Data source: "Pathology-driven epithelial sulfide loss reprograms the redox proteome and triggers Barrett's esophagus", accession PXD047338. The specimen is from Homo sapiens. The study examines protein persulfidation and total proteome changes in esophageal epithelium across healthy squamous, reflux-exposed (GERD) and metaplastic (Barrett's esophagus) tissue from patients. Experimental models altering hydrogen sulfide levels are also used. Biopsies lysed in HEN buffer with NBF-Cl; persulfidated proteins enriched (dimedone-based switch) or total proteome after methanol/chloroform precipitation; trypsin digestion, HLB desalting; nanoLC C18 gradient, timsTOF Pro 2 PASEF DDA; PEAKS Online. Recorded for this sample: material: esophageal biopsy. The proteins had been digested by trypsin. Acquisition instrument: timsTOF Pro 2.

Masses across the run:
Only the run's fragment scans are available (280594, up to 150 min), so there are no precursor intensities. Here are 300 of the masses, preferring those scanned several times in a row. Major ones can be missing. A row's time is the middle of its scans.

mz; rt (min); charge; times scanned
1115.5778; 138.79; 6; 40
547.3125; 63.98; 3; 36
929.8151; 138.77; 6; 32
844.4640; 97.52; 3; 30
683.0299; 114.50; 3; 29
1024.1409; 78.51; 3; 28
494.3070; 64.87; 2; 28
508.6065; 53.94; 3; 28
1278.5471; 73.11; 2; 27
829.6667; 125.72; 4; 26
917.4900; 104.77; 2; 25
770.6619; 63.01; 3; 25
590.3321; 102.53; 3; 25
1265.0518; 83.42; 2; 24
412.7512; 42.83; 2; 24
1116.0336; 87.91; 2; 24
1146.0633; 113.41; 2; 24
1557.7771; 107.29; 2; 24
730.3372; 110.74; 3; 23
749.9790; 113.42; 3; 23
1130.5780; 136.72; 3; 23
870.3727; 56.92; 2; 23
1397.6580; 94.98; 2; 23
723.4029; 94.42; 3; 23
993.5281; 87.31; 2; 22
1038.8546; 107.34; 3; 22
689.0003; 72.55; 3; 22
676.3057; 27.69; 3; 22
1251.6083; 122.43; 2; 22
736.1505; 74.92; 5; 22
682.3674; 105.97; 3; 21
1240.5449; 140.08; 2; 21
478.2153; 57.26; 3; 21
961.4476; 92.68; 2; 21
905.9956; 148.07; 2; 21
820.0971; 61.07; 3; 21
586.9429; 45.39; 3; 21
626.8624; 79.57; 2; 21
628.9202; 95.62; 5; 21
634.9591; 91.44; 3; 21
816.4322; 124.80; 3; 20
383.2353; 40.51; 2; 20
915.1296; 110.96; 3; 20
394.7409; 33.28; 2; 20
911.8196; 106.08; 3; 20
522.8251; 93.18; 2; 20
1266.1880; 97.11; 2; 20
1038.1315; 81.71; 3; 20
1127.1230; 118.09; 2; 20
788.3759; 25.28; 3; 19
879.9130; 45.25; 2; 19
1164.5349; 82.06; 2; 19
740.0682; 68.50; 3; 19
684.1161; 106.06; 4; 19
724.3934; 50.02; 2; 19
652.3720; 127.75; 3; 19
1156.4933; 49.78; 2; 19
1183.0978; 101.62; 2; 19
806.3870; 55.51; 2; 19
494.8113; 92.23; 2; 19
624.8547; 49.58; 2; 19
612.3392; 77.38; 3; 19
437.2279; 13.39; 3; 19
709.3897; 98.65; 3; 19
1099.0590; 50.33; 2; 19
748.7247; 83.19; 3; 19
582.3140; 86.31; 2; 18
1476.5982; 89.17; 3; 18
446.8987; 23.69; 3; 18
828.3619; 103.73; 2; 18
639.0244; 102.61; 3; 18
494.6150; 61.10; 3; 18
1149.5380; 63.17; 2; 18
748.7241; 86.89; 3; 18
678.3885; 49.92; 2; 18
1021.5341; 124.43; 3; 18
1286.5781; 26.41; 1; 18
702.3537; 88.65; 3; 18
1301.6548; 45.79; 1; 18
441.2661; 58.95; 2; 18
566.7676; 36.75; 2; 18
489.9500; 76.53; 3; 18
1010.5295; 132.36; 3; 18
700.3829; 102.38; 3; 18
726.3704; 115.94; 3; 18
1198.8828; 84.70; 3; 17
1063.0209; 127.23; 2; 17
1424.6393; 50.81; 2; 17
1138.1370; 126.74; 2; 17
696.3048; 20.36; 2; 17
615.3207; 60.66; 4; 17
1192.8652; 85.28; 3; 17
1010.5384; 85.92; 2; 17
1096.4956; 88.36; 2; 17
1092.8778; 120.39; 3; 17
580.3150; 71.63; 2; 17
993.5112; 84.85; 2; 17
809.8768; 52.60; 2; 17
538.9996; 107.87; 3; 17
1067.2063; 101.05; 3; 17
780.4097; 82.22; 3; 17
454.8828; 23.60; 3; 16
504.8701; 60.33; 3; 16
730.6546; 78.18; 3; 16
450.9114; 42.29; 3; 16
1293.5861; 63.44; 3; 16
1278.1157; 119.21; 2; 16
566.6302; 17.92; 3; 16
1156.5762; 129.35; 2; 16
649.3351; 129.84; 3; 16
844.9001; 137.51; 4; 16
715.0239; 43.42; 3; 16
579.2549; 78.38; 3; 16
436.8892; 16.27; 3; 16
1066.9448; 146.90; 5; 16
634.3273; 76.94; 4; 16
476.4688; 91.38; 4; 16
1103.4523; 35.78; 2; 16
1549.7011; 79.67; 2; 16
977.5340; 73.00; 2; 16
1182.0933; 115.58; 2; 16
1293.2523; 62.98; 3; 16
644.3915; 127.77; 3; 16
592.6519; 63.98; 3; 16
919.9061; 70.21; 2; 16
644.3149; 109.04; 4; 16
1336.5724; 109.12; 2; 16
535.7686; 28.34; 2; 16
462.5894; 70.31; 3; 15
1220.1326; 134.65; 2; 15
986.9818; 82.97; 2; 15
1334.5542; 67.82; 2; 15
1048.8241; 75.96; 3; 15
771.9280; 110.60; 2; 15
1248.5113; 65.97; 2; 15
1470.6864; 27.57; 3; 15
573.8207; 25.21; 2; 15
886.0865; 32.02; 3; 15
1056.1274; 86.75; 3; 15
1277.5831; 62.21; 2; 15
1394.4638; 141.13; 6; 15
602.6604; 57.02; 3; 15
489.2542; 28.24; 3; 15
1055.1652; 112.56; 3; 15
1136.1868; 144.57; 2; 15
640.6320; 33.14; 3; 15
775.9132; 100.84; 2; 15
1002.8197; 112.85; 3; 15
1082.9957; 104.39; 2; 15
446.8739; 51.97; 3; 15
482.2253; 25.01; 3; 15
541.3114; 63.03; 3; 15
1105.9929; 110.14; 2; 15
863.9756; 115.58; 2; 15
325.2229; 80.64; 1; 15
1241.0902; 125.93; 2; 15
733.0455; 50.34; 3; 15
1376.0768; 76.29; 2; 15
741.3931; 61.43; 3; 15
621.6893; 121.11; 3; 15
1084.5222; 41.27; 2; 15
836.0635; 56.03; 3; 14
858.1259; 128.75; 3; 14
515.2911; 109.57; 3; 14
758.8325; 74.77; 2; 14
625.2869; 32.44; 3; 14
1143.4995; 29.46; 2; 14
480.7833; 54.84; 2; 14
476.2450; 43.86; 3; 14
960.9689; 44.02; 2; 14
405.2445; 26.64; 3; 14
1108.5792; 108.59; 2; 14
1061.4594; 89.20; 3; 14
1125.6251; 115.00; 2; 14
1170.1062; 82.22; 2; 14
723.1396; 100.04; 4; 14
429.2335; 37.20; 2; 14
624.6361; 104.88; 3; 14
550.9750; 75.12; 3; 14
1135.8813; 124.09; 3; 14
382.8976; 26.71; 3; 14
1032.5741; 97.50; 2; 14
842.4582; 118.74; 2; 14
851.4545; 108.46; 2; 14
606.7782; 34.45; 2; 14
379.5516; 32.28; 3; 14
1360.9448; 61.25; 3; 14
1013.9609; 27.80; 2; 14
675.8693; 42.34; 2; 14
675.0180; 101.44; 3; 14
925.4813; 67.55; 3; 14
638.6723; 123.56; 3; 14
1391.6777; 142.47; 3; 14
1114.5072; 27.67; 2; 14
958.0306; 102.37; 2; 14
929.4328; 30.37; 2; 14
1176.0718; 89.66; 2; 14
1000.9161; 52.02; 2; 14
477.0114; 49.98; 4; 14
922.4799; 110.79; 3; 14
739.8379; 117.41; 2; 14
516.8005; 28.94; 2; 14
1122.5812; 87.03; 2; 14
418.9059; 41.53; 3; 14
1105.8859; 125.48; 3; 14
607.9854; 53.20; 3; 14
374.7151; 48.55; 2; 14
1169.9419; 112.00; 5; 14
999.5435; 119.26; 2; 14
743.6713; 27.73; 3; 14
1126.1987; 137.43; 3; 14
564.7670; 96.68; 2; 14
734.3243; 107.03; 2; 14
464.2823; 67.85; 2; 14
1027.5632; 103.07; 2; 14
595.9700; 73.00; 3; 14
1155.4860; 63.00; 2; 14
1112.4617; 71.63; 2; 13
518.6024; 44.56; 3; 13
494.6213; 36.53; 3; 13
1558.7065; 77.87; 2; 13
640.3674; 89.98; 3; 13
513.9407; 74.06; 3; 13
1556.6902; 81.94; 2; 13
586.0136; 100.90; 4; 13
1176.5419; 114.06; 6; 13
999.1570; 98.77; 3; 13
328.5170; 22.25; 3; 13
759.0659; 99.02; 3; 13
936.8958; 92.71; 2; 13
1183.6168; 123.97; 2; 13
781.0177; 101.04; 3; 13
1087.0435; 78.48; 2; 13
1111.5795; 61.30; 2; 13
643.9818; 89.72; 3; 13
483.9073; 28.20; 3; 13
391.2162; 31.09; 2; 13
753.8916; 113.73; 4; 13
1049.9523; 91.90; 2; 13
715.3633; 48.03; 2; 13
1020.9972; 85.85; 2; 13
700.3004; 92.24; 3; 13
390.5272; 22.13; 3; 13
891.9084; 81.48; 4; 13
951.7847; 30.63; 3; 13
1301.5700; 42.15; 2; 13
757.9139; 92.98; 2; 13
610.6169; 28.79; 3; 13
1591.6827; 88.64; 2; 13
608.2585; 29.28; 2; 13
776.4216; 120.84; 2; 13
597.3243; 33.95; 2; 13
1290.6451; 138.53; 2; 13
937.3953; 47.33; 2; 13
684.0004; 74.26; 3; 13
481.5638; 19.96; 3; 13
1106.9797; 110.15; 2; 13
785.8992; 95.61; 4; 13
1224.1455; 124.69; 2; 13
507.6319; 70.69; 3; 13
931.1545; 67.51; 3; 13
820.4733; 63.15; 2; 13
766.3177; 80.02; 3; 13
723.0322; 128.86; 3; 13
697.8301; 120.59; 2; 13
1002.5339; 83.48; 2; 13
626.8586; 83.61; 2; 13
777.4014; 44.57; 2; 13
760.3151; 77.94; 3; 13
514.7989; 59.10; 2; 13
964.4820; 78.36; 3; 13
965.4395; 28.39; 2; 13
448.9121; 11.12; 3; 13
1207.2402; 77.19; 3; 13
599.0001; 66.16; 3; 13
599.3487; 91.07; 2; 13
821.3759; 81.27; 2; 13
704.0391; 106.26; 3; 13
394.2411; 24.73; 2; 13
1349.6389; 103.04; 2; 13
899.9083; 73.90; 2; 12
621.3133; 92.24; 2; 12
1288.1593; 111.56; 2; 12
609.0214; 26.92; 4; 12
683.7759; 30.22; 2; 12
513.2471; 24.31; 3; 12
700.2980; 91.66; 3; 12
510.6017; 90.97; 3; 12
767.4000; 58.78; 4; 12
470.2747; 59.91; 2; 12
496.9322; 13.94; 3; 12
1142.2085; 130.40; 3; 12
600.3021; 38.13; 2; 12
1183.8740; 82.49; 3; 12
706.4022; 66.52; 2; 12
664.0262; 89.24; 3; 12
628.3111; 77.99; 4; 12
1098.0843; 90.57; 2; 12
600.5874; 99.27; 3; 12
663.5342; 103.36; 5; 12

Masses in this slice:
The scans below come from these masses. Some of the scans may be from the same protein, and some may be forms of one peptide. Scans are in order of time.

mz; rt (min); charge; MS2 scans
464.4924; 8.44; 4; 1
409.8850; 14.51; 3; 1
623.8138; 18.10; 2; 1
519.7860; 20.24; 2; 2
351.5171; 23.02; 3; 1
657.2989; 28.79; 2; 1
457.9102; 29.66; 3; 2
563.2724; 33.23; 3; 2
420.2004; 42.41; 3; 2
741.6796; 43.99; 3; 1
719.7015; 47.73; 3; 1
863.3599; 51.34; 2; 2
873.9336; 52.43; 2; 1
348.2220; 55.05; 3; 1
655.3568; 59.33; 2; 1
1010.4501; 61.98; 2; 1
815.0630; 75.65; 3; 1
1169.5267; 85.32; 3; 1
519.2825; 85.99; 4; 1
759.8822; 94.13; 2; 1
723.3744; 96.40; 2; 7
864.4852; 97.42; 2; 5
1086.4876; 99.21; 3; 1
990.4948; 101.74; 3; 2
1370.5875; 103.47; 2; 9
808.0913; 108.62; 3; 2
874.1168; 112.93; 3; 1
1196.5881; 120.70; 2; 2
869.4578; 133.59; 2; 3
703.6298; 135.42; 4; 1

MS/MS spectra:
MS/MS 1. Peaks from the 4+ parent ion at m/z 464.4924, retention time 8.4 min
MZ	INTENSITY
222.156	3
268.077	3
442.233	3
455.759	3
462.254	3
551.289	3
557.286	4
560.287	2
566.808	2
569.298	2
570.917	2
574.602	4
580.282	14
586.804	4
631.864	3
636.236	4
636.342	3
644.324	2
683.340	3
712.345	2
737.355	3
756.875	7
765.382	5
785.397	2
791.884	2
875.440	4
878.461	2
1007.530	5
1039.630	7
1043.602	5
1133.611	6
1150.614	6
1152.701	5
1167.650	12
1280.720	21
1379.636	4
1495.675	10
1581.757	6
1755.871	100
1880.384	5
Suggested sequence: VSRPENEQLRNDNKR
Confidence in the match: 90%
Alternatives: none
Protein: Protein LSM14 homolog A (LSM14A, Q8ND56)
Ion assignments:
551.289,b5-H2O
569.298,b5
586.804,y9²⁺
683.340,b6
756.875,y12²⁺
785.397,y6-NH3
1755.871,y14

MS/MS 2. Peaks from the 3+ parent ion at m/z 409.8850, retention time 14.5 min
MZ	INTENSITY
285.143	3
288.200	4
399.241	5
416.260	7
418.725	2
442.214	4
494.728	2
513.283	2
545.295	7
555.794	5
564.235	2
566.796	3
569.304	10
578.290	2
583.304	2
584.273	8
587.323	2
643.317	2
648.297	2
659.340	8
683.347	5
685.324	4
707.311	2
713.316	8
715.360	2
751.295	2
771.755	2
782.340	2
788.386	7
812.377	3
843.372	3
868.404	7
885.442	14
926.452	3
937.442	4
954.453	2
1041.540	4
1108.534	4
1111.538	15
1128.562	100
Against scan 1, this peptide measures about 627.31 Da lighter. Recurring here: that scan's b5 and b6. Shifted by that mass: scan 1's y14 to 1128.562 (y9 here).
Suggested sequence: VSRPENEQLR
Confidence in the match: 99%
Alternatives: none
Protein: Protein LSM14 homolog A (LSM14A, Q8ND56)
Ion assignments:
288.200,y2
399.241,y3-NH3
416.260,y3
545.295,y4
555.794,y9-H2O²⁺
569.304,b5
659.340,y5
683.347,b6
788.386,y6
812.377,b7
868.404,y7-NH3
885.442,y7
1041.540,y8
1111.538,y9-NH3
1128.562,y9

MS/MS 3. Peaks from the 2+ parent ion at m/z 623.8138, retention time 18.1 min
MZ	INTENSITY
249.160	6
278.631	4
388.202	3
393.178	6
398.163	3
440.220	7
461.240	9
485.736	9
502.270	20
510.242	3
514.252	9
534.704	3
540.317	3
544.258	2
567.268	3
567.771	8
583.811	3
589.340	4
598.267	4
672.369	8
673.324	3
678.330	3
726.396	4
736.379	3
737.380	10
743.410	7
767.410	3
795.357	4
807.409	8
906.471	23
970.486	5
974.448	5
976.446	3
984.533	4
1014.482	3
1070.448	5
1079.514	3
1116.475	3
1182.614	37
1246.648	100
Suggested sequence: LYYAM[+15.9949]KGAGTR
Confidence in the match: 99%
Alternatives: none
Protein: Annexin A8-like protein 1 (ANXA8L1, Q5VT79) (or a close relative)
Ion assignments:
249.160,a2
440.220,b3
461.240,y5
485.736,y9²⁺
567.268,y10²⁺
589.340,y6
736.379,y7
743.410,y8-CH4SO
807.409,y8
906.471,y9-CH4SO
970.486,y9

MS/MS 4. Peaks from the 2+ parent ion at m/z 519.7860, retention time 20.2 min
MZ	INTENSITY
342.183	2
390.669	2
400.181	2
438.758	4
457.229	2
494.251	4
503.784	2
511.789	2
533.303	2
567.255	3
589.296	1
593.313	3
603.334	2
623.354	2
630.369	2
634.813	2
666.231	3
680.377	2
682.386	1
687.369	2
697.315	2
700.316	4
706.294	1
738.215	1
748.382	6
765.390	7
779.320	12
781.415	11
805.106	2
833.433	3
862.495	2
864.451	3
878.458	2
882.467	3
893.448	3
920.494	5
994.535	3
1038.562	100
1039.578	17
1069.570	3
Suggested sequence: TRTFSATVR
Confidence in the match: 90%
Alternatives: none
Protein: Calcium-regulated heat-stable protein 1 (CARHSP1, Q9Y2V2)
Ion assignments:
342.183,b3-NH3
533.303,y5
593.313,b5
680.377,y6
765.390,b7
781.415,y7
864.451,b8
920.494,y8-NH3
1038.562,parent

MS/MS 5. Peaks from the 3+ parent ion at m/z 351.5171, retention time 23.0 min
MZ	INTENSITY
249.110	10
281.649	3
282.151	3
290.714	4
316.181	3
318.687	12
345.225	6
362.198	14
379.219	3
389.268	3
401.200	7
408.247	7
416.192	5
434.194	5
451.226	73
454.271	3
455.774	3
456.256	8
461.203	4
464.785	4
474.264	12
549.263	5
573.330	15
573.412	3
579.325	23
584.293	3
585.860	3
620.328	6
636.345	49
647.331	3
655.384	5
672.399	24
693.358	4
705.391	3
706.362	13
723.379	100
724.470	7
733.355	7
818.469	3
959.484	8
Suggested sequence: SELSGKFER
Confidence in the match: 98%
Alternatives: none
Protein: Annexin A8-like protein 1 (ANXA8L1, Q5VT79) (or a close relative)
Ion assignments:
281.649,y4-NH3²⁺
362.198,y6²⁺
451.226,y3
579.325,y4
636.345,y5
706.362,y6-NH3
723.379,y6

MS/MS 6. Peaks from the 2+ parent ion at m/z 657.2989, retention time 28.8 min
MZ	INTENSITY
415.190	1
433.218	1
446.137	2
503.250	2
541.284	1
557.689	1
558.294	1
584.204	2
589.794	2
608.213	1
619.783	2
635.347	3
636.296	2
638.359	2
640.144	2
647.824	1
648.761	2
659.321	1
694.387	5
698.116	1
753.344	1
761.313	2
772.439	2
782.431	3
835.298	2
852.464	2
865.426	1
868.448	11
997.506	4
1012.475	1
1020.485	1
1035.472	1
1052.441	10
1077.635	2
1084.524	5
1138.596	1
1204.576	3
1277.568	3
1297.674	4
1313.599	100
Suggested sequence: NDSESSGVLYSR
Confidence in the match: 90%
Alternatives: none
Protein: Cytokine receptor-like factor 3 (CRLF3, Q8IUI8)
Ion assignments:
694.387,y6
868.448,y8
997.506,y9
1052.441,b10
1084.524,y10
1313.599,parent

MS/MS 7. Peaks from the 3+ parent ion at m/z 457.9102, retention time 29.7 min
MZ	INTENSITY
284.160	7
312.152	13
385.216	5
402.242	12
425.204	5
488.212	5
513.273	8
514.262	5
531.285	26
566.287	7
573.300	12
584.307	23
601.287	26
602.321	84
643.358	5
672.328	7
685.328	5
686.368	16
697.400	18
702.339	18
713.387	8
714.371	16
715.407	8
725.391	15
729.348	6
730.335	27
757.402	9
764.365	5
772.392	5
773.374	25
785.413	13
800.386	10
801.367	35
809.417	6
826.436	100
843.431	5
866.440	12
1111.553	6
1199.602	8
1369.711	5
Suggested sequence: [+42.0106]-LAVEVSEAEGGIR
Confidence in the match: 90%
Alternatives: none
Protein: Eukaryotic translation initiation factor 4E type 1B (EIF4E1B, A6NMX2)
Ion assignments:
385.216,y4-NH3
402.242,y4
513.273,y5-H2O
514.262,y5-NH3
531.285,y5
573.300,y11²⁺
584.307,y6-H2O
602.321,y6
800.386,y8-H2O
801.367,y8-NH3
1199.602,y12-NH3

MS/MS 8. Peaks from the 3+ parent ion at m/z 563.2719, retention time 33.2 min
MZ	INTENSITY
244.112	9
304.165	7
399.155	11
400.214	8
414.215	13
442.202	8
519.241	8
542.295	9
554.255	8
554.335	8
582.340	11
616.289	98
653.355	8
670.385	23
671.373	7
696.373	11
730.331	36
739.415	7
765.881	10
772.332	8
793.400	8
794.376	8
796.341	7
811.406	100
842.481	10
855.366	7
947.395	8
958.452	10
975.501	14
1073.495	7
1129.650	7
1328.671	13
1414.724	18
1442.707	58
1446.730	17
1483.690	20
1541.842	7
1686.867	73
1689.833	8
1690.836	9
Suggested sequence: GTVRPANDFNPDADAK
Confidence in the match: 90%
Alternatives: none
Protein: Annexin A6 (ANXA6, P08133)
Ion assignments:
519.241,y5
554.335,a6
582.340,b6
616.289,y6
696.373,b7
730.331,y7
793.400,b8-H2O
794.376,b8-NH3
811.406,b8

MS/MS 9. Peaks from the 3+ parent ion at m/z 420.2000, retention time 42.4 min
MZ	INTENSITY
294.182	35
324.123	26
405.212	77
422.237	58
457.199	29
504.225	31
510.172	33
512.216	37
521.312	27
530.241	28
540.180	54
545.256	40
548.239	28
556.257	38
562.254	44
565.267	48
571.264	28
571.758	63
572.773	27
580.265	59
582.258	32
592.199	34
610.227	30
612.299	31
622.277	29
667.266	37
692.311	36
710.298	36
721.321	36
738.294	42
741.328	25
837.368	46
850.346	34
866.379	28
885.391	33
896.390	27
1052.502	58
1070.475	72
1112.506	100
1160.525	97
Suggested sequence: VAGQDGSVVQFK with an aluminium ion in place of three protons (+23.958 Da) (unlocalised)
Confidence in the match: 40%
Alternatives: none
Protein: Small ubiquitin-related modifier 2 (SUMO2, P61956) (or a close relative), if the peptide is right
Ion assignments:
294.182,y2
405.212,y3-NH3
422.237,y3
521.312,y4
571.264,y11-H2O²⁺
571.758,y11-NH3²⁺
580.265,y11²⁺
738.294,b8
837.368,b9
885.391,y8-H2O
1070.475,y10-H2O
1112.506,b11

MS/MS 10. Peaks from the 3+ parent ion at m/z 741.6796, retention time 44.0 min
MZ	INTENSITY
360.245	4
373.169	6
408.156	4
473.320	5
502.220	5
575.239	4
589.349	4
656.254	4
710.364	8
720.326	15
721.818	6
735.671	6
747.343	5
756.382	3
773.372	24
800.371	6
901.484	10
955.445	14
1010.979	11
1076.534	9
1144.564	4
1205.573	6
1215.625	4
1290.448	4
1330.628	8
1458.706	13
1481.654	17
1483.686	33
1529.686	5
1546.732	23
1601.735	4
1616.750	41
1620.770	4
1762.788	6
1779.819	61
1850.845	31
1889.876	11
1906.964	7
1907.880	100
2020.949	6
Suggested sequence: DSLGAYASQDANEQGQDLGKR
Confidence in the match: 99%
Alternatives: none
Protein: 182 kDa tankyrase-1-binding protein (TNKS1BP1, Q9C0C2)
Ion assignments:
373.169,b4
473.320,y4
735.671,parent-H2O³⁺
747.343,b8-H2O
773.372,y14²⁺
800.371,y15-NH3²⁺
901.484,y8
1010.979,y19²⁺
1144.564,y10
1215.625,y11
1330.628,y12
1458.706,y13
1616.750,y15
1762.788,y16-NH3
1779.819,y16
1850.845,y17
1889.876,y18-H2O
1907.880,y18
2020.949,y19

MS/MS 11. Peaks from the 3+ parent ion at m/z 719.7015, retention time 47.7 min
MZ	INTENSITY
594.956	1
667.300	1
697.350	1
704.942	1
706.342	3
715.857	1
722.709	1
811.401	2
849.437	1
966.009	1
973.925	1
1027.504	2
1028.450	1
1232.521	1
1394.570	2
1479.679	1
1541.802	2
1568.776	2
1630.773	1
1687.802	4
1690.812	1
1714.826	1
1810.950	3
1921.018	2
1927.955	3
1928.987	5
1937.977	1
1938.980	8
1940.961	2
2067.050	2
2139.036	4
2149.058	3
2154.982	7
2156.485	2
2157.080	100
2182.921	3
Suggested sequence: VELKGTVRPANDFNPDADAK
Confidence in the match: 60%
Alternatives: none
Protein: Annexin A6 (ANXA6, P08133), if the peptide is right
Ion assignments:
1541.802,b14
1630.773,y15
1687.802,y16
1928.987,y18
2157.080,parent

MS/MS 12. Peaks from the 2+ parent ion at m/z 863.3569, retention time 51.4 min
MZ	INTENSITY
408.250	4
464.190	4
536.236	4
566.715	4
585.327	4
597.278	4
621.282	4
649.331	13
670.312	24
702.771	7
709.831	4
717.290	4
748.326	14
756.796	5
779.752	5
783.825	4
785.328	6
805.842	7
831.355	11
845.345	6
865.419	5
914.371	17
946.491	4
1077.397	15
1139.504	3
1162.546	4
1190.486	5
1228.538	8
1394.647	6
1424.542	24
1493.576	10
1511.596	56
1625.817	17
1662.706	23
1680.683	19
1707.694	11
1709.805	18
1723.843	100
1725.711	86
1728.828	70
Suggested sequence: TLSSM[+15.9949]IM[+31.9898]EDTSGDYK
Confidence in the match: 90%
Alternatives: none
Protein: Annexin A8-like protein 1 (ANXA8L1, Q5VT79) (or a close relative)
Ion assignments:
536.236,b5
649.331,b6
670.312,y6
785.328,y7
914.371,y8
1077.397,y9
1190.486,y10
1424.542,y12
1493.576,y13-H2O
1511.596,y13
1725.711,parent

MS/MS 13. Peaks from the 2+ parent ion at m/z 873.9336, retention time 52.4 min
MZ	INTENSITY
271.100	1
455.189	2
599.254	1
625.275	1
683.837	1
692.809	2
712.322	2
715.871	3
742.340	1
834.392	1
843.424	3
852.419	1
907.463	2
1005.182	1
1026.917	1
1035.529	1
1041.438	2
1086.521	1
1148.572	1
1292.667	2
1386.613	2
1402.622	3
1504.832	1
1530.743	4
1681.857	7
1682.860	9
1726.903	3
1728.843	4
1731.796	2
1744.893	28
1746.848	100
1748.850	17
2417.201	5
Suggested sequence: SETHGSLEEAM[+15.9949]LTVVK
Confidence in the match: 90%
Alternatives: none
Protein: Annexin A8-like protein 1 (ANXA8L1, Q5VT79) (or a close relative)
Ion assignments:
455.189,b4
692.809,b13-H2O²⁺
712.322,b7
742.340,b14-H2O²⁺
1035.529,y9
1041.438,b10
1292.667,y12
1402.622,b13
1530.743,y14
1746.848,parent

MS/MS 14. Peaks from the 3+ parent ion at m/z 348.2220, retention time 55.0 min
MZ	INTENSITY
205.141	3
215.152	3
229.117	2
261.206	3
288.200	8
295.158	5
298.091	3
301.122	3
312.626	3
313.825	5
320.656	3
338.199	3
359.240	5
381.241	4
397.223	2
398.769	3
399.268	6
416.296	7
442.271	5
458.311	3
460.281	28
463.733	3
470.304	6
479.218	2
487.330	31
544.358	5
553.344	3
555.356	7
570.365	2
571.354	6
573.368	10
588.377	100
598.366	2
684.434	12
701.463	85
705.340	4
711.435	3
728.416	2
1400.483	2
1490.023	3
Suggested sequence: LDLKTIALR
Confidence in the match: 98%
Alternatives: none
Protein: TATA-box-binding protein (TBP, P20226)
Ion assignments:
229.117,b2
288.200,y2
359.240,y3
398.769,y7-H2O²⁺
399.268,y7-NH3²⁺
470.304,b4
553.344,b5-H2O
555.356,y5-H2O
571.354,b5
573.368,y5
684.434,b6
701.463,y6

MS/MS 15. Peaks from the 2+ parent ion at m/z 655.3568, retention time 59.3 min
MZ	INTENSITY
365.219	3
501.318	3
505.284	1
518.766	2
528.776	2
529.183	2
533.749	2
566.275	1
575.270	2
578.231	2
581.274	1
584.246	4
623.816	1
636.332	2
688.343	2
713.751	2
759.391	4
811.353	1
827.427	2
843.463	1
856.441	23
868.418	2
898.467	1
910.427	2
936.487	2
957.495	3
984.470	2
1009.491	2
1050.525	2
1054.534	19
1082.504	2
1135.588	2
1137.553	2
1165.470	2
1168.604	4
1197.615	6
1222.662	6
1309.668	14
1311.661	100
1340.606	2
Suggested sequence: AALPTPALSPEDK
Confidence in the match: 99%
Alternatives: none
Protein: Tyrosine-protein phosphatase non-receptor type 23 (PTPN23, Q9H3S7)
Ion assignments:
518.766,y10-H2O²⁺
575.270,y5
688.343,y6
759.391,y7
856.441,y8
957.495,y9
1054.534,y10

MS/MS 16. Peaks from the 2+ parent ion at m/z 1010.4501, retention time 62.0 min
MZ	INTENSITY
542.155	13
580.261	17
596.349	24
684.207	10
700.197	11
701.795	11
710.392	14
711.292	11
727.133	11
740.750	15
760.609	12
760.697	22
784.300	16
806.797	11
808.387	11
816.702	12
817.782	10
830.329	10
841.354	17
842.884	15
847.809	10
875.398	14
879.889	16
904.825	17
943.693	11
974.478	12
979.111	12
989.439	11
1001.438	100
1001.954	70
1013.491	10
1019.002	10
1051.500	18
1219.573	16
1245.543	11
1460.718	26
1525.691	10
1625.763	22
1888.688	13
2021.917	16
Suggested sequence: no peptide assigned

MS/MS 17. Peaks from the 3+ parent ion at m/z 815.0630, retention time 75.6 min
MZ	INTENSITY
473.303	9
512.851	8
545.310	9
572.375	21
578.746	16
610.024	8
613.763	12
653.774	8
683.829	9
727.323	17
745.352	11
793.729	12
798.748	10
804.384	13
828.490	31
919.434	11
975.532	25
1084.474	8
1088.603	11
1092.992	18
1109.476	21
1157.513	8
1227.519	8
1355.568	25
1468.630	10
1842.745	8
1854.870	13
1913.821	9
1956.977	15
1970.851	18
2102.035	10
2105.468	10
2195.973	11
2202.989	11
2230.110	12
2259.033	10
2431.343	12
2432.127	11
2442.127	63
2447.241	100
Suggested sequence: KNPGVGN[+0.9840]GDDEAAELM[+15.9949]QQVNVLK
Confidence in the match: 60%
Alternatives: KN[+0.9840]PGVGNGDDEAAELM[+15.9949]QQVNVLK, probability 15%
Positional isomers that this scan does not fully resolve.
Protein: Microtubule-associated protein RP/EB family member 1 (MAPRE1, Q15691), if the peptide is right
Ion assignments (first sequence):
473.303,y4
572.375,y5
613.763,b13²⁺
793.729,parent-CH4SO³⁺
828.490,y7
975.532,y8
1084.474,b11
1088.603,y9
1355.568,b14
1468.630,b15
1970.851,b19

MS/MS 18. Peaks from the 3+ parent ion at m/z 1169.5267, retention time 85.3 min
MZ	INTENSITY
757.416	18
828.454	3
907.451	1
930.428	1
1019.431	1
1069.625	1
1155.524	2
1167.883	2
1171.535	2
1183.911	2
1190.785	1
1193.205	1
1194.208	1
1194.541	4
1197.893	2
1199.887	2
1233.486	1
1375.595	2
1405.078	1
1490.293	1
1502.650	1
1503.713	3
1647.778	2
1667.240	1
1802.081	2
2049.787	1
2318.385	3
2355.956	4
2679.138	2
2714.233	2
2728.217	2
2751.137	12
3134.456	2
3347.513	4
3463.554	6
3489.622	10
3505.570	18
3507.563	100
Suggested sequence: NHEEEM[+31.9898]KEFSNQLAGQVNVEM[+15.9949]DAAPGVDLTR
Confidence in the match: 30%
Alternatives: none
Ion assignments:
757.416,y7
828.454,y8
1375.595,b24²⁺
1503.713,y14
2679.138,b23

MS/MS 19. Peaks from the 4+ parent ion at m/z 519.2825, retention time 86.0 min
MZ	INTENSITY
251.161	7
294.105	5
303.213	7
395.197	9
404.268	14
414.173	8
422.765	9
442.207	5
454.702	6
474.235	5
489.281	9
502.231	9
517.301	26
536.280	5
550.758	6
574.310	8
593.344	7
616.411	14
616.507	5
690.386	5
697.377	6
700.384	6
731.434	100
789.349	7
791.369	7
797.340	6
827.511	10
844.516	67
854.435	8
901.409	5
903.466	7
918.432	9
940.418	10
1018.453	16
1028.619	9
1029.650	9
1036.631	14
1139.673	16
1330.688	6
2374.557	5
Suggested sequence: AM[+15.9949]KGIGTNEQAIIDVLTKR
Confidence in the match: 90%
Alternatives: none
Protein: Annexin A8-like protein 1 (ANXA8L1, Q5VT79) (or a close relative)
Ion assignments:
303.213,y2
395.197,b8²⁺
404.268,y3
422.765,y7²⁺
550.758,b11-NH3²⁺
574.310,b6
616.411,y5
731.434,y6
827.511,y7-NH3
844.516,y7
854.435,b9-CH4SO
901.409,b9-NH3
918.432,b9
1139.673,y10-NH3

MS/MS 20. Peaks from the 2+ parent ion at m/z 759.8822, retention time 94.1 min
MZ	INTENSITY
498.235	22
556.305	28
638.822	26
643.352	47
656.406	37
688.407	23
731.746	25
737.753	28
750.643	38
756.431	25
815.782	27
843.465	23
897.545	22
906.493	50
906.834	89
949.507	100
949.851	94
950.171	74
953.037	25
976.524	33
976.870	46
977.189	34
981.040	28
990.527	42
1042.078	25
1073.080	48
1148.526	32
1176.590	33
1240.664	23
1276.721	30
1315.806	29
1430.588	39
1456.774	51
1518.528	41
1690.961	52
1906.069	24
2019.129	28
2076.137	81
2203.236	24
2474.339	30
Suggested sequence: GWVGEFSLSVGPQR
Confidence in the match: 90%
Alternatives: none
Protein: 182 kDa tankyrase-1-binding protein (TNKS1BP1, Q9C0C2)
Ion assignments:
643.352,y6
756.431,y7
843.465,y8
990.527,y9
1176.590,y11

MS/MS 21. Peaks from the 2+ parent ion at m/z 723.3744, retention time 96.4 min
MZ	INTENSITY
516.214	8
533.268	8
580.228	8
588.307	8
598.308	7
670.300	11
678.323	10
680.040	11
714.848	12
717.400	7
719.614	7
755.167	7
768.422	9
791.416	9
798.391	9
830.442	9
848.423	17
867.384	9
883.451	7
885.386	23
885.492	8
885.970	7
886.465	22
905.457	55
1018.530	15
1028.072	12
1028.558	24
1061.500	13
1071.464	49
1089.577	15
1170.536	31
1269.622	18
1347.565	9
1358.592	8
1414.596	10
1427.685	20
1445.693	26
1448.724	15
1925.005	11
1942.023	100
Suggested sequence: GLGEALGGLFGGGGQR
Confidence in the match: 90%
Alternatives: none
Protein: Calpain small subunit 2 (CAPNS2, Q96L46)
Ion assignments:
598.308,b7
678.323,y7
714.848,parent-NH3²⁺
768.422,b9
791.416,y8
848.423,y9
905.457,y10
1018.530,y11
1089.577,y12

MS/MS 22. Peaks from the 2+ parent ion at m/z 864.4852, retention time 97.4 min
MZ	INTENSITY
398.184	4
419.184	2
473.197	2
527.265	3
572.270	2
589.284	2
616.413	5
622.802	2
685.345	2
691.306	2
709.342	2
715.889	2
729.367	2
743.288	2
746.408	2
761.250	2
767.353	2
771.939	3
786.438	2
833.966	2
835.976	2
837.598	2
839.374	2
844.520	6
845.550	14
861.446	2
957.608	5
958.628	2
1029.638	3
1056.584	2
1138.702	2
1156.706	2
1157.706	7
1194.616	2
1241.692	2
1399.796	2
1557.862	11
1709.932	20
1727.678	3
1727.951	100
Suggested sequence: GIGTNEQAIIDVLTKR
Confidence in the match: 90%
Alternatives: none
Protein: Annexin A8-like protein 1 (ANXA8L1, Q5VT79) (or a close relative)
Ion assignments:
572.270,b6
616.413,y5
835.976,y15²⁺
844.520,y7
957.608,y8
1138.702,y10-H2O
1156.706,y10
1194.616,b12-NH3
1399.796,y12
1557.862,y14

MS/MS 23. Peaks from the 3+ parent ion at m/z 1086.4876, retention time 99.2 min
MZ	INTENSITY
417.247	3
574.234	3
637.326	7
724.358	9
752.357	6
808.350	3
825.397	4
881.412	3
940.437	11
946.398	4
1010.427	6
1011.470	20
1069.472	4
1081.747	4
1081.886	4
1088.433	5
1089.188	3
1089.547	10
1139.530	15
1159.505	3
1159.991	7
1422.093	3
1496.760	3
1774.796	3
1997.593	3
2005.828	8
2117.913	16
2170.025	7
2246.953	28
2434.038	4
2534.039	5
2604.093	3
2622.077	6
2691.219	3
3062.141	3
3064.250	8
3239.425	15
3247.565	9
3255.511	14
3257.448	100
Suggested sequence: EIM[+15.9949]KAYEEDYGSSLEEDIQADTSGYLER
Confidence in the match: 90%
Alternatives: none
Protein: Annexin A8-like protein 1 (ANXA8L1, Q5VT79) (or a close relative)
Ion assignments:
417.247,y3
637.326,y5
724.358,y6
752.357,b6
808.350,b14-NH3²⁺
825.397,y7
881.412,b7
940.437,y8
1011.470,y9
1139.530,y10
1159.505,b20²⁺
2005.828,b17
2246.953,b19
2534.039,b22
2604.093,b23-NH3

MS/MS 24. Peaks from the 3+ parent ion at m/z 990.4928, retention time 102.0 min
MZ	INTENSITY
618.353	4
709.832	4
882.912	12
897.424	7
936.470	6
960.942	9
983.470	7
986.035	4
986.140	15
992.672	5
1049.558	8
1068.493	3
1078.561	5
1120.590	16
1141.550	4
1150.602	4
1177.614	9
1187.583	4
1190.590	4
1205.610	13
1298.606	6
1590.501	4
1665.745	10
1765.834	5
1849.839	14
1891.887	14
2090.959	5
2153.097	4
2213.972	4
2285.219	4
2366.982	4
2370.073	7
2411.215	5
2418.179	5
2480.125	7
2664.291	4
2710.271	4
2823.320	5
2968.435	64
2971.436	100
Suggested sequence: FRQQFTQLAGPDM[+15.9949]EVGATDLM[+15.9949]NILNK
Confidence in the match: 90%
Alternatives: none
Protein: Calpain small subunit 2 (CAPNS2, Q96L46)
Ion assignments:
882.912,b15²⁺
936.470,b7
960.942,y18²⁺
1049.558,b8
1120.590,b9
1177.614,b10
1187.583,y11-H2O
1205.610,y11
1298.606,b23²⁺
1665.745,b14
1849.839,y17
2090.959,b19-H2O
2823.320,b25

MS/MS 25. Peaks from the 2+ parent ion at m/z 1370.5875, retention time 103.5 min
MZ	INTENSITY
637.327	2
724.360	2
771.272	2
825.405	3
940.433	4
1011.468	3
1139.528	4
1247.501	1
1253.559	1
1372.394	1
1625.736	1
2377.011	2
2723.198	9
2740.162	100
Relative to scan 23, this peptide measures about 517.28 Da lighter. The peaks in common include that scan's y5, y6, y7, y8, y9 and y10.
Suggested sequence: AYEEDYGSSLEEDIQADTSGYLER
Confidence in the match: 90%
Alternatives: none
Protein: Annexin A8-like protein 1 (ANXA8L1, Q5VT79) (or a close relative)
Ion assignments:
637.327,y5
724.360,y6
771.272,b6
825.405,y7
940.433,y8
1011.468,y9
1139.528,y10
1625.736,y14
2377.011,y21
2740.162,parent

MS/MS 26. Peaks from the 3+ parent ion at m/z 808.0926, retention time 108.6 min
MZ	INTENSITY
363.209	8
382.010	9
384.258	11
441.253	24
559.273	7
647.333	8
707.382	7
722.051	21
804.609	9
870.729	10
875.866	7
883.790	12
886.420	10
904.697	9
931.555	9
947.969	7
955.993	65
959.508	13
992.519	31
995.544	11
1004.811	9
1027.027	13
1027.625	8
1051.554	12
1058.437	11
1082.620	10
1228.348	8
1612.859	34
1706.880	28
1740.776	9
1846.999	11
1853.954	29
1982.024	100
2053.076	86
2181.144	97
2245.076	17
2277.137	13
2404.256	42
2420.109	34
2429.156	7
Suggested sequence: GALQAAGFQLNEQLYQM[+15.9949]IVRR
Confidence in the match: 90%
Alternatives: none
Protein: Calpain small subunit 2 (CAPNS2, Q96L46)
Ion assignments:
441.253,b5
955.993,y15²⁺
1027.027,y17²⁺
1706.880,y13
1853.954,y14
1982.024,y16
2053.076,y17
2181.144,y18
2277.137,y19-NH3

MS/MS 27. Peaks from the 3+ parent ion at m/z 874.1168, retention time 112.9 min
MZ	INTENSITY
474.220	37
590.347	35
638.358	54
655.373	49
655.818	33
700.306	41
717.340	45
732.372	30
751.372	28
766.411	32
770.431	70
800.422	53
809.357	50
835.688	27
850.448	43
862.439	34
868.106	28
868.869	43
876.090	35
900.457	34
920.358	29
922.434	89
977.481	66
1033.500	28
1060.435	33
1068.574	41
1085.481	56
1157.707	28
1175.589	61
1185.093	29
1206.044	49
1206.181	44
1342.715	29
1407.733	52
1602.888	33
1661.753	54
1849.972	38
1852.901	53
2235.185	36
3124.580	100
Suggested sequence: TKVQDVVPQALLDQYLSM[+15.9949]TDPSR
Confidence in the match: 60%
Alternatives: none
Protein: Serine/threonine-protein phosphatase 4 regulatory subunit 1 (PPP4R1, Q8TF05), if the peptide is right
Ion assignments:
590.347,b11²⁺
638.358,b12-NH3²⁺
770.431,b7
809.357,y7
868.106,parent-H2O³⁺
922.434,y8
1085.481,y9

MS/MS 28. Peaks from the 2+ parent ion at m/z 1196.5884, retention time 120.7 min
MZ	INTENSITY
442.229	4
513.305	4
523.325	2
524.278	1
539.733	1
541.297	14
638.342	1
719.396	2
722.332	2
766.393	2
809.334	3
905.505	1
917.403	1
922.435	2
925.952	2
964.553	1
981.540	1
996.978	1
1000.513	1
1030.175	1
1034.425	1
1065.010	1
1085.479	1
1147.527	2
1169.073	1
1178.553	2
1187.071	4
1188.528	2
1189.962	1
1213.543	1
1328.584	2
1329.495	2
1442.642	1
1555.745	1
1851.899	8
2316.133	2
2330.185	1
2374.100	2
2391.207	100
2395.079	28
Suggested sequence: VQDVVPQALLDQYLSM[+15.9949]TDPSR at M+1
Confidence in the match: 35%
Alternatives: VQDVVPQ[+0.9840]ALLDQYLSM[+15.9949]TDPSR, probability 10%; VQDVVPQALLDQ[+0.9840]YLSM[+15.9949]TDPSR, probability 5%
Protein: Serine/threonine-protein phosphatase 4 regulatory subunit 1 (PPP4R1, Q8TF05), if the peptide is right
Ion assignments (first sequence):
442.229,b4
513.305,a5
524.278,b5-NH3
541.297,b5
638.342,b6
809.334,y7
922.435,y8
925.952,y16²⁺
1085.479,y9
1187.071,parent-H2O²⁺
1213.543,y10
1328.584,y11

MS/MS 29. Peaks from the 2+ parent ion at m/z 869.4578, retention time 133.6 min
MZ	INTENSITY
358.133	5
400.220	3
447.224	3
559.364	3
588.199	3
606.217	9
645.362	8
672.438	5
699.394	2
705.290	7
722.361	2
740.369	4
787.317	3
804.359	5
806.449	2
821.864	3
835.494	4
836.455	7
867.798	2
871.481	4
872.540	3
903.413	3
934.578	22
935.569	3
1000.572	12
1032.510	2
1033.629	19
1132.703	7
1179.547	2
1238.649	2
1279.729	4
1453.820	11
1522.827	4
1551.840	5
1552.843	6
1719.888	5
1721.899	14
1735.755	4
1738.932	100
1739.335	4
Suggested sequence: TNDQM[+15.9949]VVVYLASLIR
Confidence in the match: 99%
Alternatives: none
Protein: 26S proteasome non-ATPase regulatory subunit 7 (PSMD7, P51665)
Ion assignments:
358.133,int(NDQ)
559.364,y5
588.199,b5-H2O
606.217,b5
672.438,y6
705.290,b6
787.317,b7-NH3
804.359,b7
835.494,y7
903.413,b8
934.578,y8
1033.629,y9
1132.703,y10
1279.729,y11
1522.827,y13

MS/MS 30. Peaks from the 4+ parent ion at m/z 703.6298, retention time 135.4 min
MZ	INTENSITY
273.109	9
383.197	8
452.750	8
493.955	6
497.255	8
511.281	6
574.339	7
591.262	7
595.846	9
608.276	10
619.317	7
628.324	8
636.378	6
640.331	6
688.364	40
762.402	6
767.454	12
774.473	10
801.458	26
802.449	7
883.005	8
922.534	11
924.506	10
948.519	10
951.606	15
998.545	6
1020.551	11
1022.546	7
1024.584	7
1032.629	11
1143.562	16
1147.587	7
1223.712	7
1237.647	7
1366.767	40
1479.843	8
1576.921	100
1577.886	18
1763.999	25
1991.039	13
Suggested sequence: KVALEM[+15.9949]LFTGEPISAQEALLHGLLSK
Confidence in the match: 90%
Alternatives: none
Protein: Enoyl-CoA hydratase domain-containing protein 3, mitochondrial (ECHDC3, Q96DC8)
Ion assignments:
493.955,y14³⁺
595.846,y11-H2O²⁺
636.378,y6-H2O
688.364,b6
801.458,b7
948.519,b8
951.606,y9
1366.767,y13
1479.843,y14
1576.921,y15

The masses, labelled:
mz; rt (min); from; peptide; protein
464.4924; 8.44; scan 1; VSRPENEQLRNDNKR; LSM14A
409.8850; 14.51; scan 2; VSRPENEQLR; LSM14A
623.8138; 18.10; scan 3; LYYAM[+15.9949]KGAGTR; ANXA8L1 (or a close relative)
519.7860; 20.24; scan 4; TRTFSATVR; CARHSP1
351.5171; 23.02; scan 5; SELSGKFER; ANXA8L1 (or a close relative)
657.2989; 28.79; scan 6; NDSESSGVLYSR; CRLF3
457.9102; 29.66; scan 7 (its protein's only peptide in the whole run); [+42.0106]-LAVEVSEAEGGIR; EIF4E1B (rests on one peptide)
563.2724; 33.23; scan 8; GTVRPANDFNPDADAK; ANXA6
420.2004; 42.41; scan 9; VAGQDGSVVQFK + an aluminium ion in place of three protons (+23.958 Da) (site open) (only a guess); SUMO2 (or a close relative), if the peptide is right
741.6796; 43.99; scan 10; DSLGAYASQDANEQGQDLGKR; TNKS1BP1
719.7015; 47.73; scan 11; VELKGTVRPANDFNPDADAK (uncertain); ANXA6, if the peptide is right
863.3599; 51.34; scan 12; TLSSM[+15.9949]IM[+31.9898]EDTSGDYK; ANXA8L1 (or a close relative)
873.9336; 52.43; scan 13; SETHGSLEEAM[+15.9949]LTVVK; ANXA8L1 (or a close relative)
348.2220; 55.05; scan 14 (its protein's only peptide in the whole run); LDLKTIALR; TBP (rests on one peptide)
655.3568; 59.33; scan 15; AALPTPALSPEDK; PTPN23
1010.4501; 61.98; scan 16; no label; -
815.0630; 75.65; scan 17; KNPGVGN[+0.9840]GDDEAAELM[+15.9949]QQVNVLK (uncertain); MAPRE1, if the peptide is right
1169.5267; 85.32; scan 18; NHEEEM[+31.9898]KEFSNQLAGQVNVEM[+15.9949]DAAPGVDLTR (only a guess); -
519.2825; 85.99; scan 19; AM[+15.9949]KGIGTNEQAIIDVLTKR; ANXA8L1 (or a close relative)
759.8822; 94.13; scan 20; GWVGEFSLSVGPQR; TNKS1BP1
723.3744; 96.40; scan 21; GLGEALGGLFGGGGQR; CAPNS2
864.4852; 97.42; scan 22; GIGTNEQAIIDVLTKR; ANXA8L1 (or a close relative)
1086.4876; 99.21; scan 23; EIM[+15.9949]KAYEEDYGSSLEEDIQADTSGYLER; ANXA8L1 (or a close relative)
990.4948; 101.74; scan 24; FRQQFTQLAGPDM[+15.9949]EVGATDLM[+15.9949]NILNK; CAPNS2
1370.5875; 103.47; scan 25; AYEEDYGSSLEEDIQADTSGYLER; ANXA8L1 (or a close relative)
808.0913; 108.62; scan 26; GALQAAGFQLNEQLYQM[+15.9949]IVRR; CAPNS2
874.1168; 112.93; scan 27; TKVQDVVPQALLDQYLSM[+15.9949]TDPSR (uncertain); PPP4R1, if the peptide is right
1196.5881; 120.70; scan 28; VQDVVPQALLDQYLSM[+15.9949]TDPSR at M+1 (only a guess); PPP4R1, if the peptide is right
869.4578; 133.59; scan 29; TNDQM[+15.9949]VVVYLASLIR; PSMD7
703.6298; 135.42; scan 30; KVALEM[+15.9949]LFTGEPISAQEALLHGLLSK; ECHDC3

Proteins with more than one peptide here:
- Scans 1 and 2: 2 peptides of Protein LSM14 homolog A (LSM14A, Q8ND56). These scans cover residues 244-258 of its 463 residues.
- Scans 3, 5, 12, 13, 19, 22, 23 and 25: 8 peptides of Annexin A8-like protein 1 (ANXA8L1, Q5VT79). These scans cover residues 33-51, 77-85, 130-157, 234-249, 262-272 and 302-316 of its 327 residues. Each could also come from a close relative.
- Scans 10 and 20: 2 peptides of 182 kDa tankyrase-1-binding protein (TNKS1BP1, Q9C0C2). These scans cover residues 892-912 and 1085-1098 of its 1729 residues.
- Scans 21, 24 and 26: 3 peptides of Calpain small subunit 2 (CAPNS2, Q96L46). These scans cover residues 14-29, 81-106 and 176-196 of its 248 residues.